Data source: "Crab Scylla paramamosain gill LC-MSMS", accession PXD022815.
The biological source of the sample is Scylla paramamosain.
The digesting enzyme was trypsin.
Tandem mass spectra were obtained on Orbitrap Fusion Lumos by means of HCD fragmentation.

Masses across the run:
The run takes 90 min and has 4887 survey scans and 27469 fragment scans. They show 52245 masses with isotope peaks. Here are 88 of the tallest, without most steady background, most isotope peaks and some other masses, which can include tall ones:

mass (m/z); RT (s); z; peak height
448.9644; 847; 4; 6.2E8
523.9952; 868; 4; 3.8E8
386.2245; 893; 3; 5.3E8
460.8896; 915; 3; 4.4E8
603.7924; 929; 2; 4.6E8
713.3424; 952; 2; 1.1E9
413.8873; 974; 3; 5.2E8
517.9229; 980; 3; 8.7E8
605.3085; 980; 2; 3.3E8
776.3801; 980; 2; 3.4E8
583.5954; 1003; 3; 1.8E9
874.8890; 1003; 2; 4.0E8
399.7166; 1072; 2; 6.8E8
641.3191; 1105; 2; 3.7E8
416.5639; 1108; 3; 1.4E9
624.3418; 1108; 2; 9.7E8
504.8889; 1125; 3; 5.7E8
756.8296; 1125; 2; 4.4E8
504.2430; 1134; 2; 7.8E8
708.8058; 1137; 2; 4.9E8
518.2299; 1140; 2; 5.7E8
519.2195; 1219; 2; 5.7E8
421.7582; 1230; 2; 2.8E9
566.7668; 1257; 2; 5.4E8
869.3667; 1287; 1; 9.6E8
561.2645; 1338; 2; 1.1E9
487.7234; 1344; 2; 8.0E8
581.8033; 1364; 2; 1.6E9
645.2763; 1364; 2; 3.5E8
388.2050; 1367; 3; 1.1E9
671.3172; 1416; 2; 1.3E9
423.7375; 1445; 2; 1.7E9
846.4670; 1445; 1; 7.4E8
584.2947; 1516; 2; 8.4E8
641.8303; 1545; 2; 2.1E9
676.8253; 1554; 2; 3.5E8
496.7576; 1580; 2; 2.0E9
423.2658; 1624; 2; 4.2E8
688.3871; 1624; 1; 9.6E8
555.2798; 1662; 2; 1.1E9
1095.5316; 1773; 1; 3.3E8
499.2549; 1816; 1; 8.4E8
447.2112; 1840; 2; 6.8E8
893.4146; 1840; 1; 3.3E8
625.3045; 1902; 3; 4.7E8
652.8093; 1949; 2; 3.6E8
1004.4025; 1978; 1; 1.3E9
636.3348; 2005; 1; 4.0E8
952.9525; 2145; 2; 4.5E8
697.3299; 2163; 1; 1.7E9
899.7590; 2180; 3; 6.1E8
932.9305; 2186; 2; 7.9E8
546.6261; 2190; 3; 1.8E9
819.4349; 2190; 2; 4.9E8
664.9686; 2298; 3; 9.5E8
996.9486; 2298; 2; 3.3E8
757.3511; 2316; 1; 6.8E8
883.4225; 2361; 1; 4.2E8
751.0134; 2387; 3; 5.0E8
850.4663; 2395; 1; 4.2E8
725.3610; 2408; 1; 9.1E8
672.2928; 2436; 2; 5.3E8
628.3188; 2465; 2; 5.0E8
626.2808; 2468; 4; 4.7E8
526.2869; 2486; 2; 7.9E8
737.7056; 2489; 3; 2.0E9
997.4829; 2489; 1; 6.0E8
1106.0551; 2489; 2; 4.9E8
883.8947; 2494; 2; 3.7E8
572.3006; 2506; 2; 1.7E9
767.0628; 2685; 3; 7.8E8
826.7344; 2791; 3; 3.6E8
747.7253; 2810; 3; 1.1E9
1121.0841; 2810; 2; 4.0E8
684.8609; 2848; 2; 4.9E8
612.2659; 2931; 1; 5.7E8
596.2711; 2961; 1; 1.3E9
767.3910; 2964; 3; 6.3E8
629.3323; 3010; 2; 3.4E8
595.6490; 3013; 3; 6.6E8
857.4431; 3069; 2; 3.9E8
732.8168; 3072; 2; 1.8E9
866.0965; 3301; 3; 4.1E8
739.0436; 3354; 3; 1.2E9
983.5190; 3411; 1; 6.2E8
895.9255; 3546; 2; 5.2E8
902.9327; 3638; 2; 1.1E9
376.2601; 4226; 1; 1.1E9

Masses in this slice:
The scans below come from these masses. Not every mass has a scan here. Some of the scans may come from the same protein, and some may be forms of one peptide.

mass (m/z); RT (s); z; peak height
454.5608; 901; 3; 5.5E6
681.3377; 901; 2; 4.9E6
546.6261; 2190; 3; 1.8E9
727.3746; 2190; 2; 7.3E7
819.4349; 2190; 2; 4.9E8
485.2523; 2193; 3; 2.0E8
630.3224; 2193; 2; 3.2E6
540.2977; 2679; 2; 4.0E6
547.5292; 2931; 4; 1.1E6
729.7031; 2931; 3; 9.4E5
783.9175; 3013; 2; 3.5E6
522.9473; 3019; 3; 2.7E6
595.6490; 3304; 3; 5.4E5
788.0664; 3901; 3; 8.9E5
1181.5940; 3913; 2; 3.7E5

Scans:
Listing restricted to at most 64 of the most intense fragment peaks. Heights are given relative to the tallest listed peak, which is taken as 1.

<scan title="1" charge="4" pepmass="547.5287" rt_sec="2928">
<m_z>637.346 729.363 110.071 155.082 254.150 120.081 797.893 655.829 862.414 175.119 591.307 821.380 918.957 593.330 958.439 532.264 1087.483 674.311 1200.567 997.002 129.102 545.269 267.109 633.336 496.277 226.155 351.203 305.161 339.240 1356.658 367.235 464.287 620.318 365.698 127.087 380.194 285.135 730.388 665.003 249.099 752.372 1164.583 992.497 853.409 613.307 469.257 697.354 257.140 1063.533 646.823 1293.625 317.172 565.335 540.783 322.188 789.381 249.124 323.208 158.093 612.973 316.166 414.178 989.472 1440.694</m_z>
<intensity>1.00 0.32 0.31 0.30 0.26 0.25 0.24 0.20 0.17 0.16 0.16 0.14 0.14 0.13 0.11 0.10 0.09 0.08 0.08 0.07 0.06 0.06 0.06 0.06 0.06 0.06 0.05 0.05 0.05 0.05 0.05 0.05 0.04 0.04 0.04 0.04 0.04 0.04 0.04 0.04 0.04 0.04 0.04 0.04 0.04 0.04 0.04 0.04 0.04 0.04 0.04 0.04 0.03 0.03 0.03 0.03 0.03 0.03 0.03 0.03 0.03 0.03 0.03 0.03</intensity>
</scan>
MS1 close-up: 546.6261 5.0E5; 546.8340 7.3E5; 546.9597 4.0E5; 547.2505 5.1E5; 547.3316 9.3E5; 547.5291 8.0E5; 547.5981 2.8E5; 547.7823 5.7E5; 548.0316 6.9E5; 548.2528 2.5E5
First choice: PPGVLEHFETATRDPAFFR [0.99]
Protein: Hemocyanin subunit 1 (A0A0U1ZVT9)
Fragment ions: 175.119 = y1 +R | 322.188 = y2 +F | 469.257 = y3 +F | 637.346 = y5 +PA | 752.372 = y6 +D | 540.783 = y9^2 +ATR | 591.307 = y10^2 +T | 655.829 = y11^2 +E | 729.363 = y12^2 +F | 797.893 = y13^2 +H | 532.264 = y13^3 | 862.414 = y14^2 +E | 918.957 = y15^2 +L | 612.973 = y15^3 | 997.002 = y17^2 +GV | 665.003 = y17^3 | 697.354 = y18^3 +P | 351.203 = b4 | 464.287 = b5 +L | 593.330 = b6 +E | 730.388 = b7 +H | 365.698 = b7^2 | 158.093 = y1-NH3 | 305.161 = y2-NH3 | 620.318 = y5-NH3 | 992.497 = y8-NH3 | 1063.533 = y9-NH3 | 1164.583 = y10-NH3 | 1293.625 = y11-NH3 | 646.823 = y11-H2O^2 | 1440.694 = y12-NH3 | 789.381 = y13-NH3^2 | 853.409 = y14-H2O^2 | 545.269 = b10-H2O^2 | 323.208 = a4 | 565.335 = a6 | 127.087 = internal PG-CO | 155.082 = internal PG | 249.099 = internal EH-H2O | 254.150 = internal PGV | 257.140 = internal HF-CO | 267.109 = internal EH | 285.135 = internal HF | 316.166 = internal PAF | 367.235 = internal PGVL | 380.194 = internal LEH | 414.178 = internal EHF | 496.277 = internal PGVLE | 633.336 = internal PGVLEH | 110.071 = imm. H | 120.081 = imm. F | 613.307 = y15^3+i

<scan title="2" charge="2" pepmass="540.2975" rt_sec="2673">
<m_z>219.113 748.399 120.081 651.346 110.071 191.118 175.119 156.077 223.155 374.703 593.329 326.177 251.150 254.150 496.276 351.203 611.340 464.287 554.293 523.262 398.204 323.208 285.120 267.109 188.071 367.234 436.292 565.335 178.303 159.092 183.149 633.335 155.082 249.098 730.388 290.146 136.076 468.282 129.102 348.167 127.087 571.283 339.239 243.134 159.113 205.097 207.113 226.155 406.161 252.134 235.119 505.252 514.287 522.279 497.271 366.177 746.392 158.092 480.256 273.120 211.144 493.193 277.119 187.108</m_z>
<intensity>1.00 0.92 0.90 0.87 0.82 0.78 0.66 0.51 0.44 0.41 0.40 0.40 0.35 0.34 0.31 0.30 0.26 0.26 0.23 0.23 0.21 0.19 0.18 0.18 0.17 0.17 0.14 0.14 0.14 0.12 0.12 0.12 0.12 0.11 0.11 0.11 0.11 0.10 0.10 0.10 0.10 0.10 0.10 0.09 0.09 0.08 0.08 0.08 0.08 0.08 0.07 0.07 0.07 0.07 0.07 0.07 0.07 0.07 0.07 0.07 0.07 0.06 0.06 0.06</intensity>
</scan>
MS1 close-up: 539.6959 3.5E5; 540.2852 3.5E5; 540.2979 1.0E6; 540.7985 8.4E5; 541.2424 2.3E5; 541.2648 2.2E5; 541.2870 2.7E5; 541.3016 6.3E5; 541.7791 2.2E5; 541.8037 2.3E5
First choice: FALPPGVLEH [0.99]
Protein: Hemocyanin subunit 1 (A0A0U1ZVT9)
Fragment ions: 156.077 = y1 +H | 285.120 = y2 +E | 398.204 = y3 +L | 497.271 = y4 +V | 554.293 = y5 +G | 651.346 = y6 +P | 326.177 = y6^2 | 748.399 = y7 +P | 374.703 = y7^2 | 219.113 = b2 +FA | 267.109 = y2-H2O | 633.335 = y6-H2O | 730.388 = y7-H2O | 191.118 = a2 | 127.087 = internal PG-CO | 155.082 = internal PG | 183.149 = internal LP-CO | 211.144 = internal LP | 243.134 = internal LE | 252.134 = internal PPG | 254.150 = internal PGV | 351.203 = internal PPGV | 367.234 = internal PGVL | 464.287 = internal PPGVL | 496.276 = internal PGVLE | 593.329 = internal PPGVLE | 110.071 = imm. H | 120.081 = imm. F

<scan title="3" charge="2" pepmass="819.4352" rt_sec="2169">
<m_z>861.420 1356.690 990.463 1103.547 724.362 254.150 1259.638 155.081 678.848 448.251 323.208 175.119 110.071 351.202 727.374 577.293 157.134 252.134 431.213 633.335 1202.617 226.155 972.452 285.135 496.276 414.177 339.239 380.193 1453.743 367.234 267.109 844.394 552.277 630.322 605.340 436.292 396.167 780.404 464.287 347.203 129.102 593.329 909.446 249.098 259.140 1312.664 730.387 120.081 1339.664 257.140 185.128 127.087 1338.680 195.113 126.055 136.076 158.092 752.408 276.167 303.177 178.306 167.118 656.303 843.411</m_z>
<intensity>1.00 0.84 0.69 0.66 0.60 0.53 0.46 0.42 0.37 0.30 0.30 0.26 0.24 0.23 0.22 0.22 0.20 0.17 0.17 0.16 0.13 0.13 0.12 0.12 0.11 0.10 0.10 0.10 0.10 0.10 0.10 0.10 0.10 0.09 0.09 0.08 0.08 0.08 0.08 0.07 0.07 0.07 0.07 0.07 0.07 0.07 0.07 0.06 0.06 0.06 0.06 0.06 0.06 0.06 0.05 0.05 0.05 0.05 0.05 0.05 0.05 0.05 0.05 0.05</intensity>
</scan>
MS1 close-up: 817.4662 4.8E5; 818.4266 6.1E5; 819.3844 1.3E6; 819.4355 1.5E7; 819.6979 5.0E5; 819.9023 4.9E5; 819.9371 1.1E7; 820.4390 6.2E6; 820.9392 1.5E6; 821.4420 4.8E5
First choice: ALPPGVLEHFETATR [0.99]
Protein: Hemocyanin subunit 1 (A0A0U1ZVT9)
Fragment ions: 175.119 = y1 +R | 276.167 = y2 +T | 347.203 = y3 +A | 448.251 = y4 +T | 577.293 = y5 +E | 724.362 = y6 +F | 861.420 = y7 +H | 431.213 = y7^2 | 990.463 = y8 +E | 1103.547 = y9 +L | 552.277 = y9^2 | 1202.617 = y10 +V | 1259.638 = y11 +G | 630.322 = y11^2 | 1356.690 = y12 +P | 678.848 = y12^2 | 1453.743 = y13 +P | 727.374 = y13^2 | 185.128 = b2 +AL | 158.092 = y1-NH3 | 259.140 = y2-NH3 | 843.411 = y7-H2O | 844.394 = y7-NH3 | 972.452 = y8-H2O | 1338.680 = y12-H2O | 1339.664 = y12-NH3 | 167.118 = b2-H2O | 157.134 = a2 | 127.087 = internal PG-CO | 155.081 = internal PG | 195.113 = internal PP | 249.098 = internal EH-H2O | 252.134 = internal PPG | 254.150 = internal PGV | 257.140 = internal HF-CO | 267.109 = internal EH | 285.135 = internal HF | 351.202 = internal PPGV | 367.234 = internal PGVL | 380.193 = internal LEH | 396.167 = internal EHF-H2O | 414.177 = internal EHF | 464.287 = internal PPGVL | 496.276 = internal PGVLE | 593.329 = internal PPGVLE | 633.335 = internal PGVLEH | 110.071 = imm. H | 120.081 = imm. F

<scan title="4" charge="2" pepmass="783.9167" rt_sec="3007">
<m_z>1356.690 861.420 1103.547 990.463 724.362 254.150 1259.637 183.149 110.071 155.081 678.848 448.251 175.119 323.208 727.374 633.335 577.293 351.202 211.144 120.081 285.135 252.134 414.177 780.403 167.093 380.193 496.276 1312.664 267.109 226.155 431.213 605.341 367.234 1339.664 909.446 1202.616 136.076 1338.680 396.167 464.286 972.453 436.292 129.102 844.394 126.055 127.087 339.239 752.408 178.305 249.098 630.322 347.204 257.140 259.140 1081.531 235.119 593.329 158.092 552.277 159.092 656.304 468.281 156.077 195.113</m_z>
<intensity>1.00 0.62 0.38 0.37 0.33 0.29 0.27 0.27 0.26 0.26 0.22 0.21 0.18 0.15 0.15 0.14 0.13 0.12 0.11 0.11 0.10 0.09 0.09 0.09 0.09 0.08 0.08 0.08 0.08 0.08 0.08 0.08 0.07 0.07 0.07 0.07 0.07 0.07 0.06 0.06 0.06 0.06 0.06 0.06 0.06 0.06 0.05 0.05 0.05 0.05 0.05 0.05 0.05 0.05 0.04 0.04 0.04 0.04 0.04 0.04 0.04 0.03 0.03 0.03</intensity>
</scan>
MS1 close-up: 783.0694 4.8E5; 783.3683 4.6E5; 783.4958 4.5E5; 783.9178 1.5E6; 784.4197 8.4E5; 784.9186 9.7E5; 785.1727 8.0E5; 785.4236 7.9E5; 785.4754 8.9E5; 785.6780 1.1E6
Compared with scan 3, this peptide measures about 71.04 Da lighter. Shared peaks include that scan's y9, y9^2, y10, y11, y11^2, y12, y12^2 and y13^2.
First choice: LPPGVLEHFETATR [0.99]
Protein: Hemocyanin subunit 1 (A0A0U1ZVT9)
Fragment ions: 175.119 = y1 +R | 347.204 = y3 +AT | 448.251 = y4 +T | 577.293 = y5 +E | 724.362 = y6 +F | 861.420 = y7 +H | 431.213 = y7^2 | 990.463 = y8 +E | 1103.547 = y9 +L | 552.277 = y9^2 | 1202.616 = y10 +V | 1259.637 = y11 +G | 630.322 = y11^2 | 1356.690 = y12 +P | 678.848 = y12^2 | 727.374 = y13^2 +P | 211.144 = b2 +LP | 464.286 = b5 +PGV | 158.092 = y1-NH3 | 259.140 = y2-NH3 | 844.394 = y7-NH3 | 972.453 = y8-H2O | 1338.680 = y12-H2O | 1339.664 = y12-NH3 | 183.149 = a2 | 436.292 = a5 | 127.087 = internal PG-CO | 155.081 = internal PG | 195.113 = internal PP | 249.098 = internal EH-H2O | 252.134 = internal PPG | 254.150 = internal PGV | 257.140 = internal HF-CO | 267.109 = internal EH | 285.135 = internal HF | 351.202 = internal PPGV | 367.234 = internal PGVL | 380.193 = internal LEH | 396.167 = internal EHF-H2O | 414.177 = internal EHF | 496.276 = internal PGVLE | 593.329 = internal PPGVLE | 633.335 = internal PGVLEH | 110.071 = imm. H | 120.081 = imm. F

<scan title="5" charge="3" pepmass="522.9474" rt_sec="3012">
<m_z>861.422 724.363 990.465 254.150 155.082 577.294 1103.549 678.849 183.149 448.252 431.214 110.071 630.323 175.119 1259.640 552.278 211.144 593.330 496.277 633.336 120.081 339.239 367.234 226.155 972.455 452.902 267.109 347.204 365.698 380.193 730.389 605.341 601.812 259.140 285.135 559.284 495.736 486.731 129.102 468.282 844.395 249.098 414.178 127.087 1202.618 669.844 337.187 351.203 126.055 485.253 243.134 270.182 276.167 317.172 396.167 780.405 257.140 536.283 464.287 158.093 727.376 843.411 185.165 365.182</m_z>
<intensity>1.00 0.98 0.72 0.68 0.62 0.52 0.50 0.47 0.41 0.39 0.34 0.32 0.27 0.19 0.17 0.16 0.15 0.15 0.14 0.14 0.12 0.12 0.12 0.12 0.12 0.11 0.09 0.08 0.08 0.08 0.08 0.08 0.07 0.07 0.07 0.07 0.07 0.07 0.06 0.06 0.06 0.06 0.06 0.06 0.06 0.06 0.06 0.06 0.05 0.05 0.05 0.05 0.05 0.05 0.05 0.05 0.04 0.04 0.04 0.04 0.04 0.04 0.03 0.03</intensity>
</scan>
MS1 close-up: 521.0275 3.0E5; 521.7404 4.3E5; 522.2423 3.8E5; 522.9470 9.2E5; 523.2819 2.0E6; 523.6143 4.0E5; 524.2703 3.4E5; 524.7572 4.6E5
Same neutral mass as scan 4, at another charge and at about the same time. Recurring here: that scan's y8, y9, y9^2, y10, y11, y11^2, y12^2 and y13^2.
First choice: LPPGVLEHFETATR [0.99]
Protein: Hemocyanin subunit 1 (A0A0U1ZVT9)
Fragment ions: 175.119 = y1 +R | 276.167 = y2 +T | 347.204 = y3 +A | 448.252 = y4 +T | 577.294 = y5 +E | 724.363 = y6 +F | 861.422 = y7 +H | 431.214 = y7^2 | 990.465 = y8 +E | 495.736 = y8^2 | 1103.549 = y9 +L | 552.278 = y9^2 | 1202.618 = y10 +V | 601.812 = y10^2 | 1259.640 = y11 +G | 630.323 = y11^2 | 678.849 = y12^2 +P | 452.902 = y12^3 | 727.376 = y13^2 +P | 485.253 = y13^3 | 211.144 = b2 +LP | 464.287 = b5 +PGV | 158.093 = y1-NH3 | 259.140 = y2-NH3 | 559.284 = y5-H2O | 843.411 = y7-H2O | 844.395 = y7-NH3 | 972.455 = y8-H2O | 486.731 = y8-H2O^2 | 669.844 = y12-H2O^2 | 183.149 = a2 | 127.087 = internal PG-CO | 155.082 = internal PG | 243.134 = internal LE | 249.098 = internal EH-H2O | 254.150 = internal PGV | 257.140 = internal HF-CO | 267.109 = internal EH | 270.182 = internal GVL | 285.135 = internal HF | 351.203 = internal PPGV | 367.234 = internal PGVL | 380.193 = internal LEH | 396.167 = internal EHF-H2O | 414.178 = internal EHF | 496.277 = internal PGVLE | 593.330 = internal PPGVLE | 633.336 = internal PGVLEH | 110.071 = imm. H | 120.081 = imm. F

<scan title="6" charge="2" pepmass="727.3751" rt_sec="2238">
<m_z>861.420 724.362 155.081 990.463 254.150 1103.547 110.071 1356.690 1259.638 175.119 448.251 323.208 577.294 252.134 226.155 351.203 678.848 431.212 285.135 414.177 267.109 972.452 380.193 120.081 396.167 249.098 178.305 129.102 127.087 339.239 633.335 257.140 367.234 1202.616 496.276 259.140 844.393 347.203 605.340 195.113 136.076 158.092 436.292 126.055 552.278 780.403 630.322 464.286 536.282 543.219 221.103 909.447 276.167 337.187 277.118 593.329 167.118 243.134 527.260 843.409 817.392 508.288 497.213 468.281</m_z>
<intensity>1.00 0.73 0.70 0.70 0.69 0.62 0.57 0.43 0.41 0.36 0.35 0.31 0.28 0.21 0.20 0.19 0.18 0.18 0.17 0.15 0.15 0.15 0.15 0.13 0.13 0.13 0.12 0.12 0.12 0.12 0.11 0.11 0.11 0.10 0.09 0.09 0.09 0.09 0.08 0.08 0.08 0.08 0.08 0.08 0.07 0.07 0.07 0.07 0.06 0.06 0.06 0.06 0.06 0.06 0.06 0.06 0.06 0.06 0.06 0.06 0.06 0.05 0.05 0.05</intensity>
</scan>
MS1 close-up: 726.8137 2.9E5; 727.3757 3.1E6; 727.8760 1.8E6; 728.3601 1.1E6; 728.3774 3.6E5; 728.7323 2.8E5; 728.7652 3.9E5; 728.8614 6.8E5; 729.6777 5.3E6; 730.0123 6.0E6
Against scan 4, the neutral mass is about 113.08 Da lighter. Shared peaks include that scan's y8, y9, y9^2, y10, y11, y11^2, y12 and y12^2. Moved by the same mass: scan 4's b5 to 351.203 (b4 here).
First choice: PPGVLEHFETATR [0.99]
Protein: Hemocyanin subunit 1 (A0A0U1ZVT9)
Fragment ions: 175.119 = y1 +R | 276.167 = y2 +T | 347.203 = y3 +A | 448.251 = y4 +T | 577.294 = y5 +E | 724.362 = y6 +F | 861.420 = y7 +H | 431.212 = y7^2 | 990.463 = y8 +E | 1103.547 = y9 +L | 552.278 = y9^2 | 1202.616 = y10 +V | 1259.638 = y11 +G | 630.322 = y11^2 | 1356.690 = y12 +P | 678.848 = y12^2 | 195.113 = b2 +PP | 252.134 = b3 +G | 351.203 = b4 +V | 464.286 = b5 +L | 593.329 = b6 +E | 158.092 = y1-NH3 | 259.140 = y2-NH3 | 843.409 = y7-H2O | 844.393 = y7-NH3 | 972.452 = y8-H2O | 167.118 = a2 | 323.208 = a4 | 436.292 = a5 | 127.087 = internal PG-CO | 155.081 = internal PG | 243.134 = internal LE | 249.098 = internal EH-H2O | 254.150 = internal PGV | 257.140 = internal HF-CO | 267.109 = internal EH | 277.118 = internal FE | 285.135 = internal HF | 367.234 = internal PGVL | 380.193 = internal LEH | 396.167 = internal EHF-H2O | 414.177 = internal EHF | 496.276 = internal PGVLE | 527.260 = internal LEHF | 543.219 = internal EHFE | 633.335 = internal PGVLEH | 110.071 = imm. H | 120.081 = imm. F

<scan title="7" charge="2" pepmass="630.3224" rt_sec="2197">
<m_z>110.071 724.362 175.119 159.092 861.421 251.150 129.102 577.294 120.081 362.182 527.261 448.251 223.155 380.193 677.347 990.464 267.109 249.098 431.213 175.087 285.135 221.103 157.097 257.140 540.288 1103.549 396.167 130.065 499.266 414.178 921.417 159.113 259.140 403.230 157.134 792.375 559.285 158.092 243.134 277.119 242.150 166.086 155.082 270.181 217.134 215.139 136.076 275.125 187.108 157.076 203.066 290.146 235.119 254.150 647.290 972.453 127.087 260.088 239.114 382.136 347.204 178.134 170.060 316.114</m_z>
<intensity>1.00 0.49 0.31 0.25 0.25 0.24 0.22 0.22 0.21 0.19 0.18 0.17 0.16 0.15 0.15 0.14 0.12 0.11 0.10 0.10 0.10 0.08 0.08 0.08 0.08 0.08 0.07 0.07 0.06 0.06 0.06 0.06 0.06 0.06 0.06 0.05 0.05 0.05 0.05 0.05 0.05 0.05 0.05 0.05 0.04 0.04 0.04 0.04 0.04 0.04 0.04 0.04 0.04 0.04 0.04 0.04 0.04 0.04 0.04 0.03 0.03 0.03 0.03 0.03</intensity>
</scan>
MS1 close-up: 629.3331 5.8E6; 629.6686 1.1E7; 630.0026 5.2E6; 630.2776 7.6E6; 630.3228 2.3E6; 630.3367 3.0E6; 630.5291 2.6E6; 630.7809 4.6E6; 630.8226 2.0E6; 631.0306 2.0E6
Against scan 6, this peptide measures about 194.11 Da lighter. Recurring here: that scan's y3, y4, y5, y6, y7, y7^2, y8 and y9. Shifted by that mass: scan 6's b4 to 157.097 (b2 here), b5 to 270.181 (b3 here).
First choice: GVLEHFETATR [0.99]
Protein: Hemocyanin subunit 1 (A0A0U1ZVT9)
Fragment ions: 175.119 = y1 +R | 347.204 = y3 +AT | 448.251 = y4 +T | 577.294 = y5 +E | 724.362 = y6 +F | 861.421 = y7 +H | 431.213 = y7^2 | 990.464 = y8 +E | 1103.549 = y9 +L | 157.097 = b2 +GV | 270.181 = b3 +L | 158.092 = y1-NH3 | 259.140 = y2-NH3 | 559.285 = y5-H2O | 972.453 = y8-H2O | 129.102 = a2 | 215.139 = internal LE-CO | 239.114 = internal EH-CO | 243.134 = internal LE | 249.098 = internal EH-H2O | 257.140 = internal HF-CO | 267.109 = internal EH | 277.119 = internal FE | 285.135 = internal HF | 362.182 = internal LEH-H2O | 380.193 = internal LEH | 396.167 = internal EHF-H2O | 414.178 = internal EHF | 527.261 = internal LEHF | 110.071 = imm. H | 120.081 = imm. F

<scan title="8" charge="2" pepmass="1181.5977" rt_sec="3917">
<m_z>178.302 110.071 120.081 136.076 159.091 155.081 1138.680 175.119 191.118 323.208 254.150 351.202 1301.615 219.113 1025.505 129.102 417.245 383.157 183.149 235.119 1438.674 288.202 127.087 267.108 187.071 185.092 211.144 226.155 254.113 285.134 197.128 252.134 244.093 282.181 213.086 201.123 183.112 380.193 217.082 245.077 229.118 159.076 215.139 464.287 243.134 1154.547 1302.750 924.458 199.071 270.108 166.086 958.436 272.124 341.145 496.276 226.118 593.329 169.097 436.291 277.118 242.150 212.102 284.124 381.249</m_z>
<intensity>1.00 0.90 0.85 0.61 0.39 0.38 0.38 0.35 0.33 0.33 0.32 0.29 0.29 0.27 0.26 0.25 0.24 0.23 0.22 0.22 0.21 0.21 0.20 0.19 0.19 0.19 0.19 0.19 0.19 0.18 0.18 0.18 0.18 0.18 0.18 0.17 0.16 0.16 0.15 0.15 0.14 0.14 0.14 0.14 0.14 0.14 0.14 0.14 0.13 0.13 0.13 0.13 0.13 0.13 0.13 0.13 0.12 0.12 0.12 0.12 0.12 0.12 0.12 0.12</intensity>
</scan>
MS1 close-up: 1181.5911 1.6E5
First choice: FALPPGVLEHFETATRDPAFF [0.85]
Protein: Hemocyanin subunit 1 (A0A0U1ZVT9)
Fragment ions: 166.086 = y1 +F | 924.458 = y8 | 1025.505 = y9 +T | 1154.547 = y10 +E | 1301.615 = y11 +F | 1438.674 = y12 +H | 219.113 = b2 +FA | 191.118 = a2 | 252.134 = internal PPG | 254.150 = internal PGV | 282.181 = internal ALP | 284.124 = internal DPA | 351.202 = internal PPGV | 380.193 = internal LEH | 464.287 = internal PPGVL | 496.276 = internal PGVLE | 593.329 = internal PPGVLE | 110.071 = imm. H | 120.081 = imm. F

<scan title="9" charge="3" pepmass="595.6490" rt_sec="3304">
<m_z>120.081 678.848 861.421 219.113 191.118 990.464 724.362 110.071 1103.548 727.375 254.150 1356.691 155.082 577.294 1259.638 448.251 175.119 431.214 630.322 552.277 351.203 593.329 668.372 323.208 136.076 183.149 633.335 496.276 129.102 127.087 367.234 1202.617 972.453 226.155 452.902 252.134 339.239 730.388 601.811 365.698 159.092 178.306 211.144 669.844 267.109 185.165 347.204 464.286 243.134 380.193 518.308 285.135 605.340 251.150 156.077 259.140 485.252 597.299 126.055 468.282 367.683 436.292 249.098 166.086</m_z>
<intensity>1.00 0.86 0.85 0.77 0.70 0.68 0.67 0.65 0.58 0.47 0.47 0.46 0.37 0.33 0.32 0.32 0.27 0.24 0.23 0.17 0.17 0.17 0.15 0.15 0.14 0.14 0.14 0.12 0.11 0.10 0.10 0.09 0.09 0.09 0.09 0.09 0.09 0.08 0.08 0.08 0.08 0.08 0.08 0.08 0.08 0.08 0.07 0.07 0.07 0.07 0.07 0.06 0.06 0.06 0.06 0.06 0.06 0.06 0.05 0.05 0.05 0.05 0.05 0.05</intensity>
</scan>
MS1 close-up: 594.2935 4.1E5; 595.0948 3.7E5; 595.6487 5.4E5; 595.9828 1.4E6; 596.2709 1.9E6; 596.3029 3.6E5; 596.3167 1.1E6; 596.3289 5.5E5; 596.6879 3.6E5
Compared with scan 3, the neutral mass is about 147.07 Da heavier. The peaks in common include scan 3's y9, y9^2, y10, y11, y11^2, y12, y12^2 and y13^2.
First choice: FALPPGVLEHFETATR [0.99]
Protein: Hemocyanin subunit 1 (A0A0U1ZVT9)
Fragment ions: 175.119 = y1 +R | 347.204 = y3 +AT | 448.251 = y4 +T | 577.294 = y5 +E | 724.362 = y6 +F | 861.421 = y7 +H | 431.214 = y7^2 | 990.464 = y8 +E | 1103.548 = y9 +L | 552.277 = y9^2 | 1202.617 = y10 +V | 601.811 = y10^2 | 1259.638 = y11 +G | 630.322 = y11^2 | 1356.691 = y12 +P | 678.848 = y12^2 | 727.375 = y13^2 +P | 485.252 = y13^3 | 219.113 = b2 +FA | 259.140 = y2-NH3 | 972.453 = y8-H2O | 669.844 = y12-H2O^2 | 191.118 = a2 | 127.087 = internal PG-CO | 155.082 = internal PG | 183.149 = internal LP-CO | 211.144 = internal LP | 243.134 = internal LE | 249.098 = internal EH-H2O | 252.134 = internal PPG | 254.150 = internal PGV | 267.109 = internal EH | 285.135 = internal HF | 351.203 = internal PPGV | 367.234 = internal PGVL | 380.193 = internal LEH | 464.286 = internal PPGVL | 496.276 = internal PGVLE | 593.329 = internal PPGVLE | 633.335 = internal PGVLEH | 110.071 = imm. H | 120.081 = imm. F

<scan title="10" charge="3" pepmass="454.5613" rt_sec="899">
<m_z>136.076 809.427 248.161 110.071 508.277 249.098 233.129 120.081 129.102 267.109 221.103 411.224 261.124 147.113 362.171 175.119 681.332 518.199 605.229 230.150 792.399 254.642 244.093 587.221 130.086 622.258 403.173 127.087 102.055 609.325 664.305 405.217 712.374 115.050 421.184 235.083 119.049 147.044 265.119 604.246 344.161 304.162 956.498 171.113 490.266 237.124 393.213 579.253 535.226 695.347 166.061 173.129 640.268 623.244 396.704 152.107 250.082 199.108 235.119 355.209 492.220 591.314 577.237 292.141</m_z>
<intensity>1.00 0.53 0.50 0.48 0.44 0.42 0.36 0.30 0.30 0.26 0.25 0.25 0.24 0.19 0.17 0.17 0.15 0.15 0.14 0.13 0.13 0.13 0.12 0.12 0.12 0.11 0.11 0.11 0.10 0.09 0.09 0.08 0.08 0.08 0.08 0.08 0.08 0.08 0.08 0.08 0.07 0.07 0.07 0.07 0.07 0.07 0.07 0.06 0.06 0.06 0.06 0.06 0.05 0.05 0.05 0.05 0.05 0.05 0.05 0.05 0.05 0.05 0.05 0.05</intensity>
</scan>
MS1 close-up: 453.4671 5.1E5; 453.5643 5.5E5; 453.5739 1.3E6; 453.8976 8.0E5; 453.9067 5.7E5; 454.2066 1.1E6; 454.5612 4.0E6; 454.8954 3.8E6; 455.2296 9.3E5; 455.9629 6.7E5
First choice: EHK(+43.01)DSLTPYTK [0.90]
Protein: Hemocyanin subunit 1 (A0A0U1ZVT9)
Fragment ions: 147.113 = y1 +K | 248.161 = y2 +T | 411.224 = y3 +Y | 508.277 = y4 +P | 254.642 = y4^2 | 609.325 = y5 +T | 267.109 = b2 +EH | 640.268 = b5 +K(+43.01)DS | 129.102 = y1-H2O | 130.086 = y1-NH3 | 230.150 = y2-H2O | 393.213 = y3-H2O | 490.266 = y4-H2O | 591.314 = y5-H2O | 249.098 = b2-H2O | 421.184 = b3-NH3 | 535.226 = b4-H2O | 622.258 = b5-H2O | 623.244 = b5-NH3 | 102.055 = a1 | 171.113 = internal TP-CO | 199.108 = internal TP | 233.129 = internal PY-CO | 237.124 = internal YT-CO | 261.124 = internal PY | 265.119 = internal YT | 344.161 = internal TPY-H2O | 362.171 = internal TPY | 110.071 = imm. H | 136.076 = imm. Y

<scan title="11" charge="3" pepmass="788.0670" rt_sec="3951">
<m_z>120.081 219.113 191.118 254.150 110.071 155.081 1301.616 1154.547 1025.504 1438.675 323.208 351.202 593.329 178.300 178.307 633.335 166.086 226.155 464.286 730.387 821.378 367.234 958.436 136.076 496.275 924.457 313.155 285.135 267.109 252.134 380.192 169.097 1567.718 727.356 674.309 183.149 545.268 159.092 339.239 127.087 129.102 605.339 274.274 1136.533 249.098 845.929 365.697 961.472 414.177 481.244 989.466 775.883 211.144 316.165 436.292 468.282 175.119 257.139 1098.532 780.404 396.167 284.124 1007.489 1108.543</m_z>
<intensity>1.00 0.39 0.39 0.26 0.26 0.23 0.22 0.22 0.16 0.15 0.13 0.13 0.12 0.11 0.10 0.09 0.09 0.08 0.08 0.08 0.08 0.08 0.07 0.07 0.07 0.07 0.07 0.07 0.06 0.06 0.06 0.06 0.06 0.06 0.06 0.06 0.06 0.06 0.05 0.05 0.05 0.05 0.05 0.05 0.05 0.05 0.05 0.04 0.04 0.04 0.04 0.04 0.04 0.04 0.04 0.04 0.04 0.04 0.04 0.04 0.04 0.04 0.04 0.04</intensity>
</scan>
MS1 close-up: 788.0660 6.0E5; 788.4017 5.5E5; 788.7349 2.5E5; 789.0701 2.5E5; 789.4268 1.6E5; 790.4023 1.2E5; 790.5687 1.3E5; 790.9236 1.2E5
Same neutral mass as scan 8, in a different charge state. Recurring here: that scan's b2, y1, y8, y9, y10, y11 and y12.
First choice: FALPPGVLEHFETATRDPAFF [0.99]
Protein: Hemocyanin subunit 1 (A0A0U1ZVT9)
Fragment ions: 166.086 = y1 +F | 313.155 = y2 +F | 481.244 = y4 +PA | 924.457 = y8 | 1025.504 = y9 +T | 1154.547 = y10 +E | 1301.616 = y11 +F | 1438.675 = y12 +H | 1567.718 = y13 +E | 219.113 = b2 +FA | 1007.489 = y9-H2O | 1136.533 = y10-H2O | 191.118 = a2 | 127.087 = internal PG-CO | 155.081 = internal PG | 169.097 = internal PA | 183.149 = internal LP-CO | 211.144 = internal LP | 249.098 = internal EH-H2O | 252.134 = internal PPG | 254.150 = internal PGV | 257.139 = internal HF-CO | 267.109 = internal EH | 284.124 = internal DPA | 285.135 = internal HF | 316.165 = internal PAF | 351.202 = internal PPGV | 367.234 = internal PGVL | 380.192 = internal LEH | 396.167 = internal EHF-H2O | 414.177 = internal EHF | 464.286 = internal PPGVL | 496.275 = internal PGVLE | 593.329 = internal PPGVLE | 633.335 = internal PGVLEH | 110.071 = imm. H | 120.081 = imm. F

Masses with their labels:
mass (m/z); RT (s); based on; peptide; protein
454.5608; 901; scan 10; EHK(+43.01)DSLTPYTK; Hemocyanin subunit 1 (A0A0U1ZVT9)
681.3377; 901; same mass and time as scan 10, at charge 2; EHK(+43.01)DSLTPYTK; Hemocyanin subunit 1 (A0A0U1ZVT9)
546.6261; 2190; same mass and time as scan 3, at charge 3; ALPPGVLEHFETATR; Hemocyanin subunit 1 (A0A0U1ZVT9)
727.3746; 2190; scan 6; PPGVLEHFETATR; Hemocyanin subunit 1 (A0A0U1ZVT9)
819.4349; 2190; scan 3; ALPPGVLEHFETATR; Hemocyanin subunit 1 (A0A0U1ZVT9)
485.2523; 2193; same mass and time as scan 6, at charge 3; PPGVLEHFETATR; Hemocyanin subunit 1 (A0A0U1ZVT9)
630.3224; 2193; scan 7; GVLEHFETATR; Hemocyanin subunit 1 (A0A0U1ZVT9)
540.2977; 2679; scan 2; FALPPGVLEH; Hemocyanin subunit 1 (A0A0U1ZVT9)
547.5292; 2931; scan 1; PPGVLEHFETATRDPAFFR; Hemocyanin subunit 1 (A0A0U1ZVT9)
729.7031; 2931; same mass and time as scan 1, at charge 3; PPGVLEHFETATRDPAFFR; Hemocyanin subunit 1 (A0A0U1ZVT9)
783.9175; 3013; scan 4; LPPGVLEHFETATR; Hemocyanin subunit 1 (A0A0U1ZVT9)
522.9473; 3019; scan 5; LPPGVLEHFETATR; Hemocyanin subunit 1 (A0A0U1ZVT9)
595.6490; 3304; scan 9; FALPPGVLEHFETATR; Hemocyanin subunit 1 (A0A0U1ZVT9)
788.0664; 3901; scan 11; FALPPGVLEHFETATRDPAFF; Hemocyanin subunit 1 (A0A0U1ZVT9)
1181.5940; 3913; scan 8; FALPPGVLEHFETATRDPAFF; Hemocyanin subunit 1 (A0A0U1ZVT9)

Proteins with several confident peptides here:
- Scans 1, 2, 3, 4, 5, 6, 7, 8, 9, 10 and 11: 9 peptides of Hemocyanin subunit 1 (A0A0U1ZVT9). These scans cover residues 384-405 and 416-426 of its 676 residues.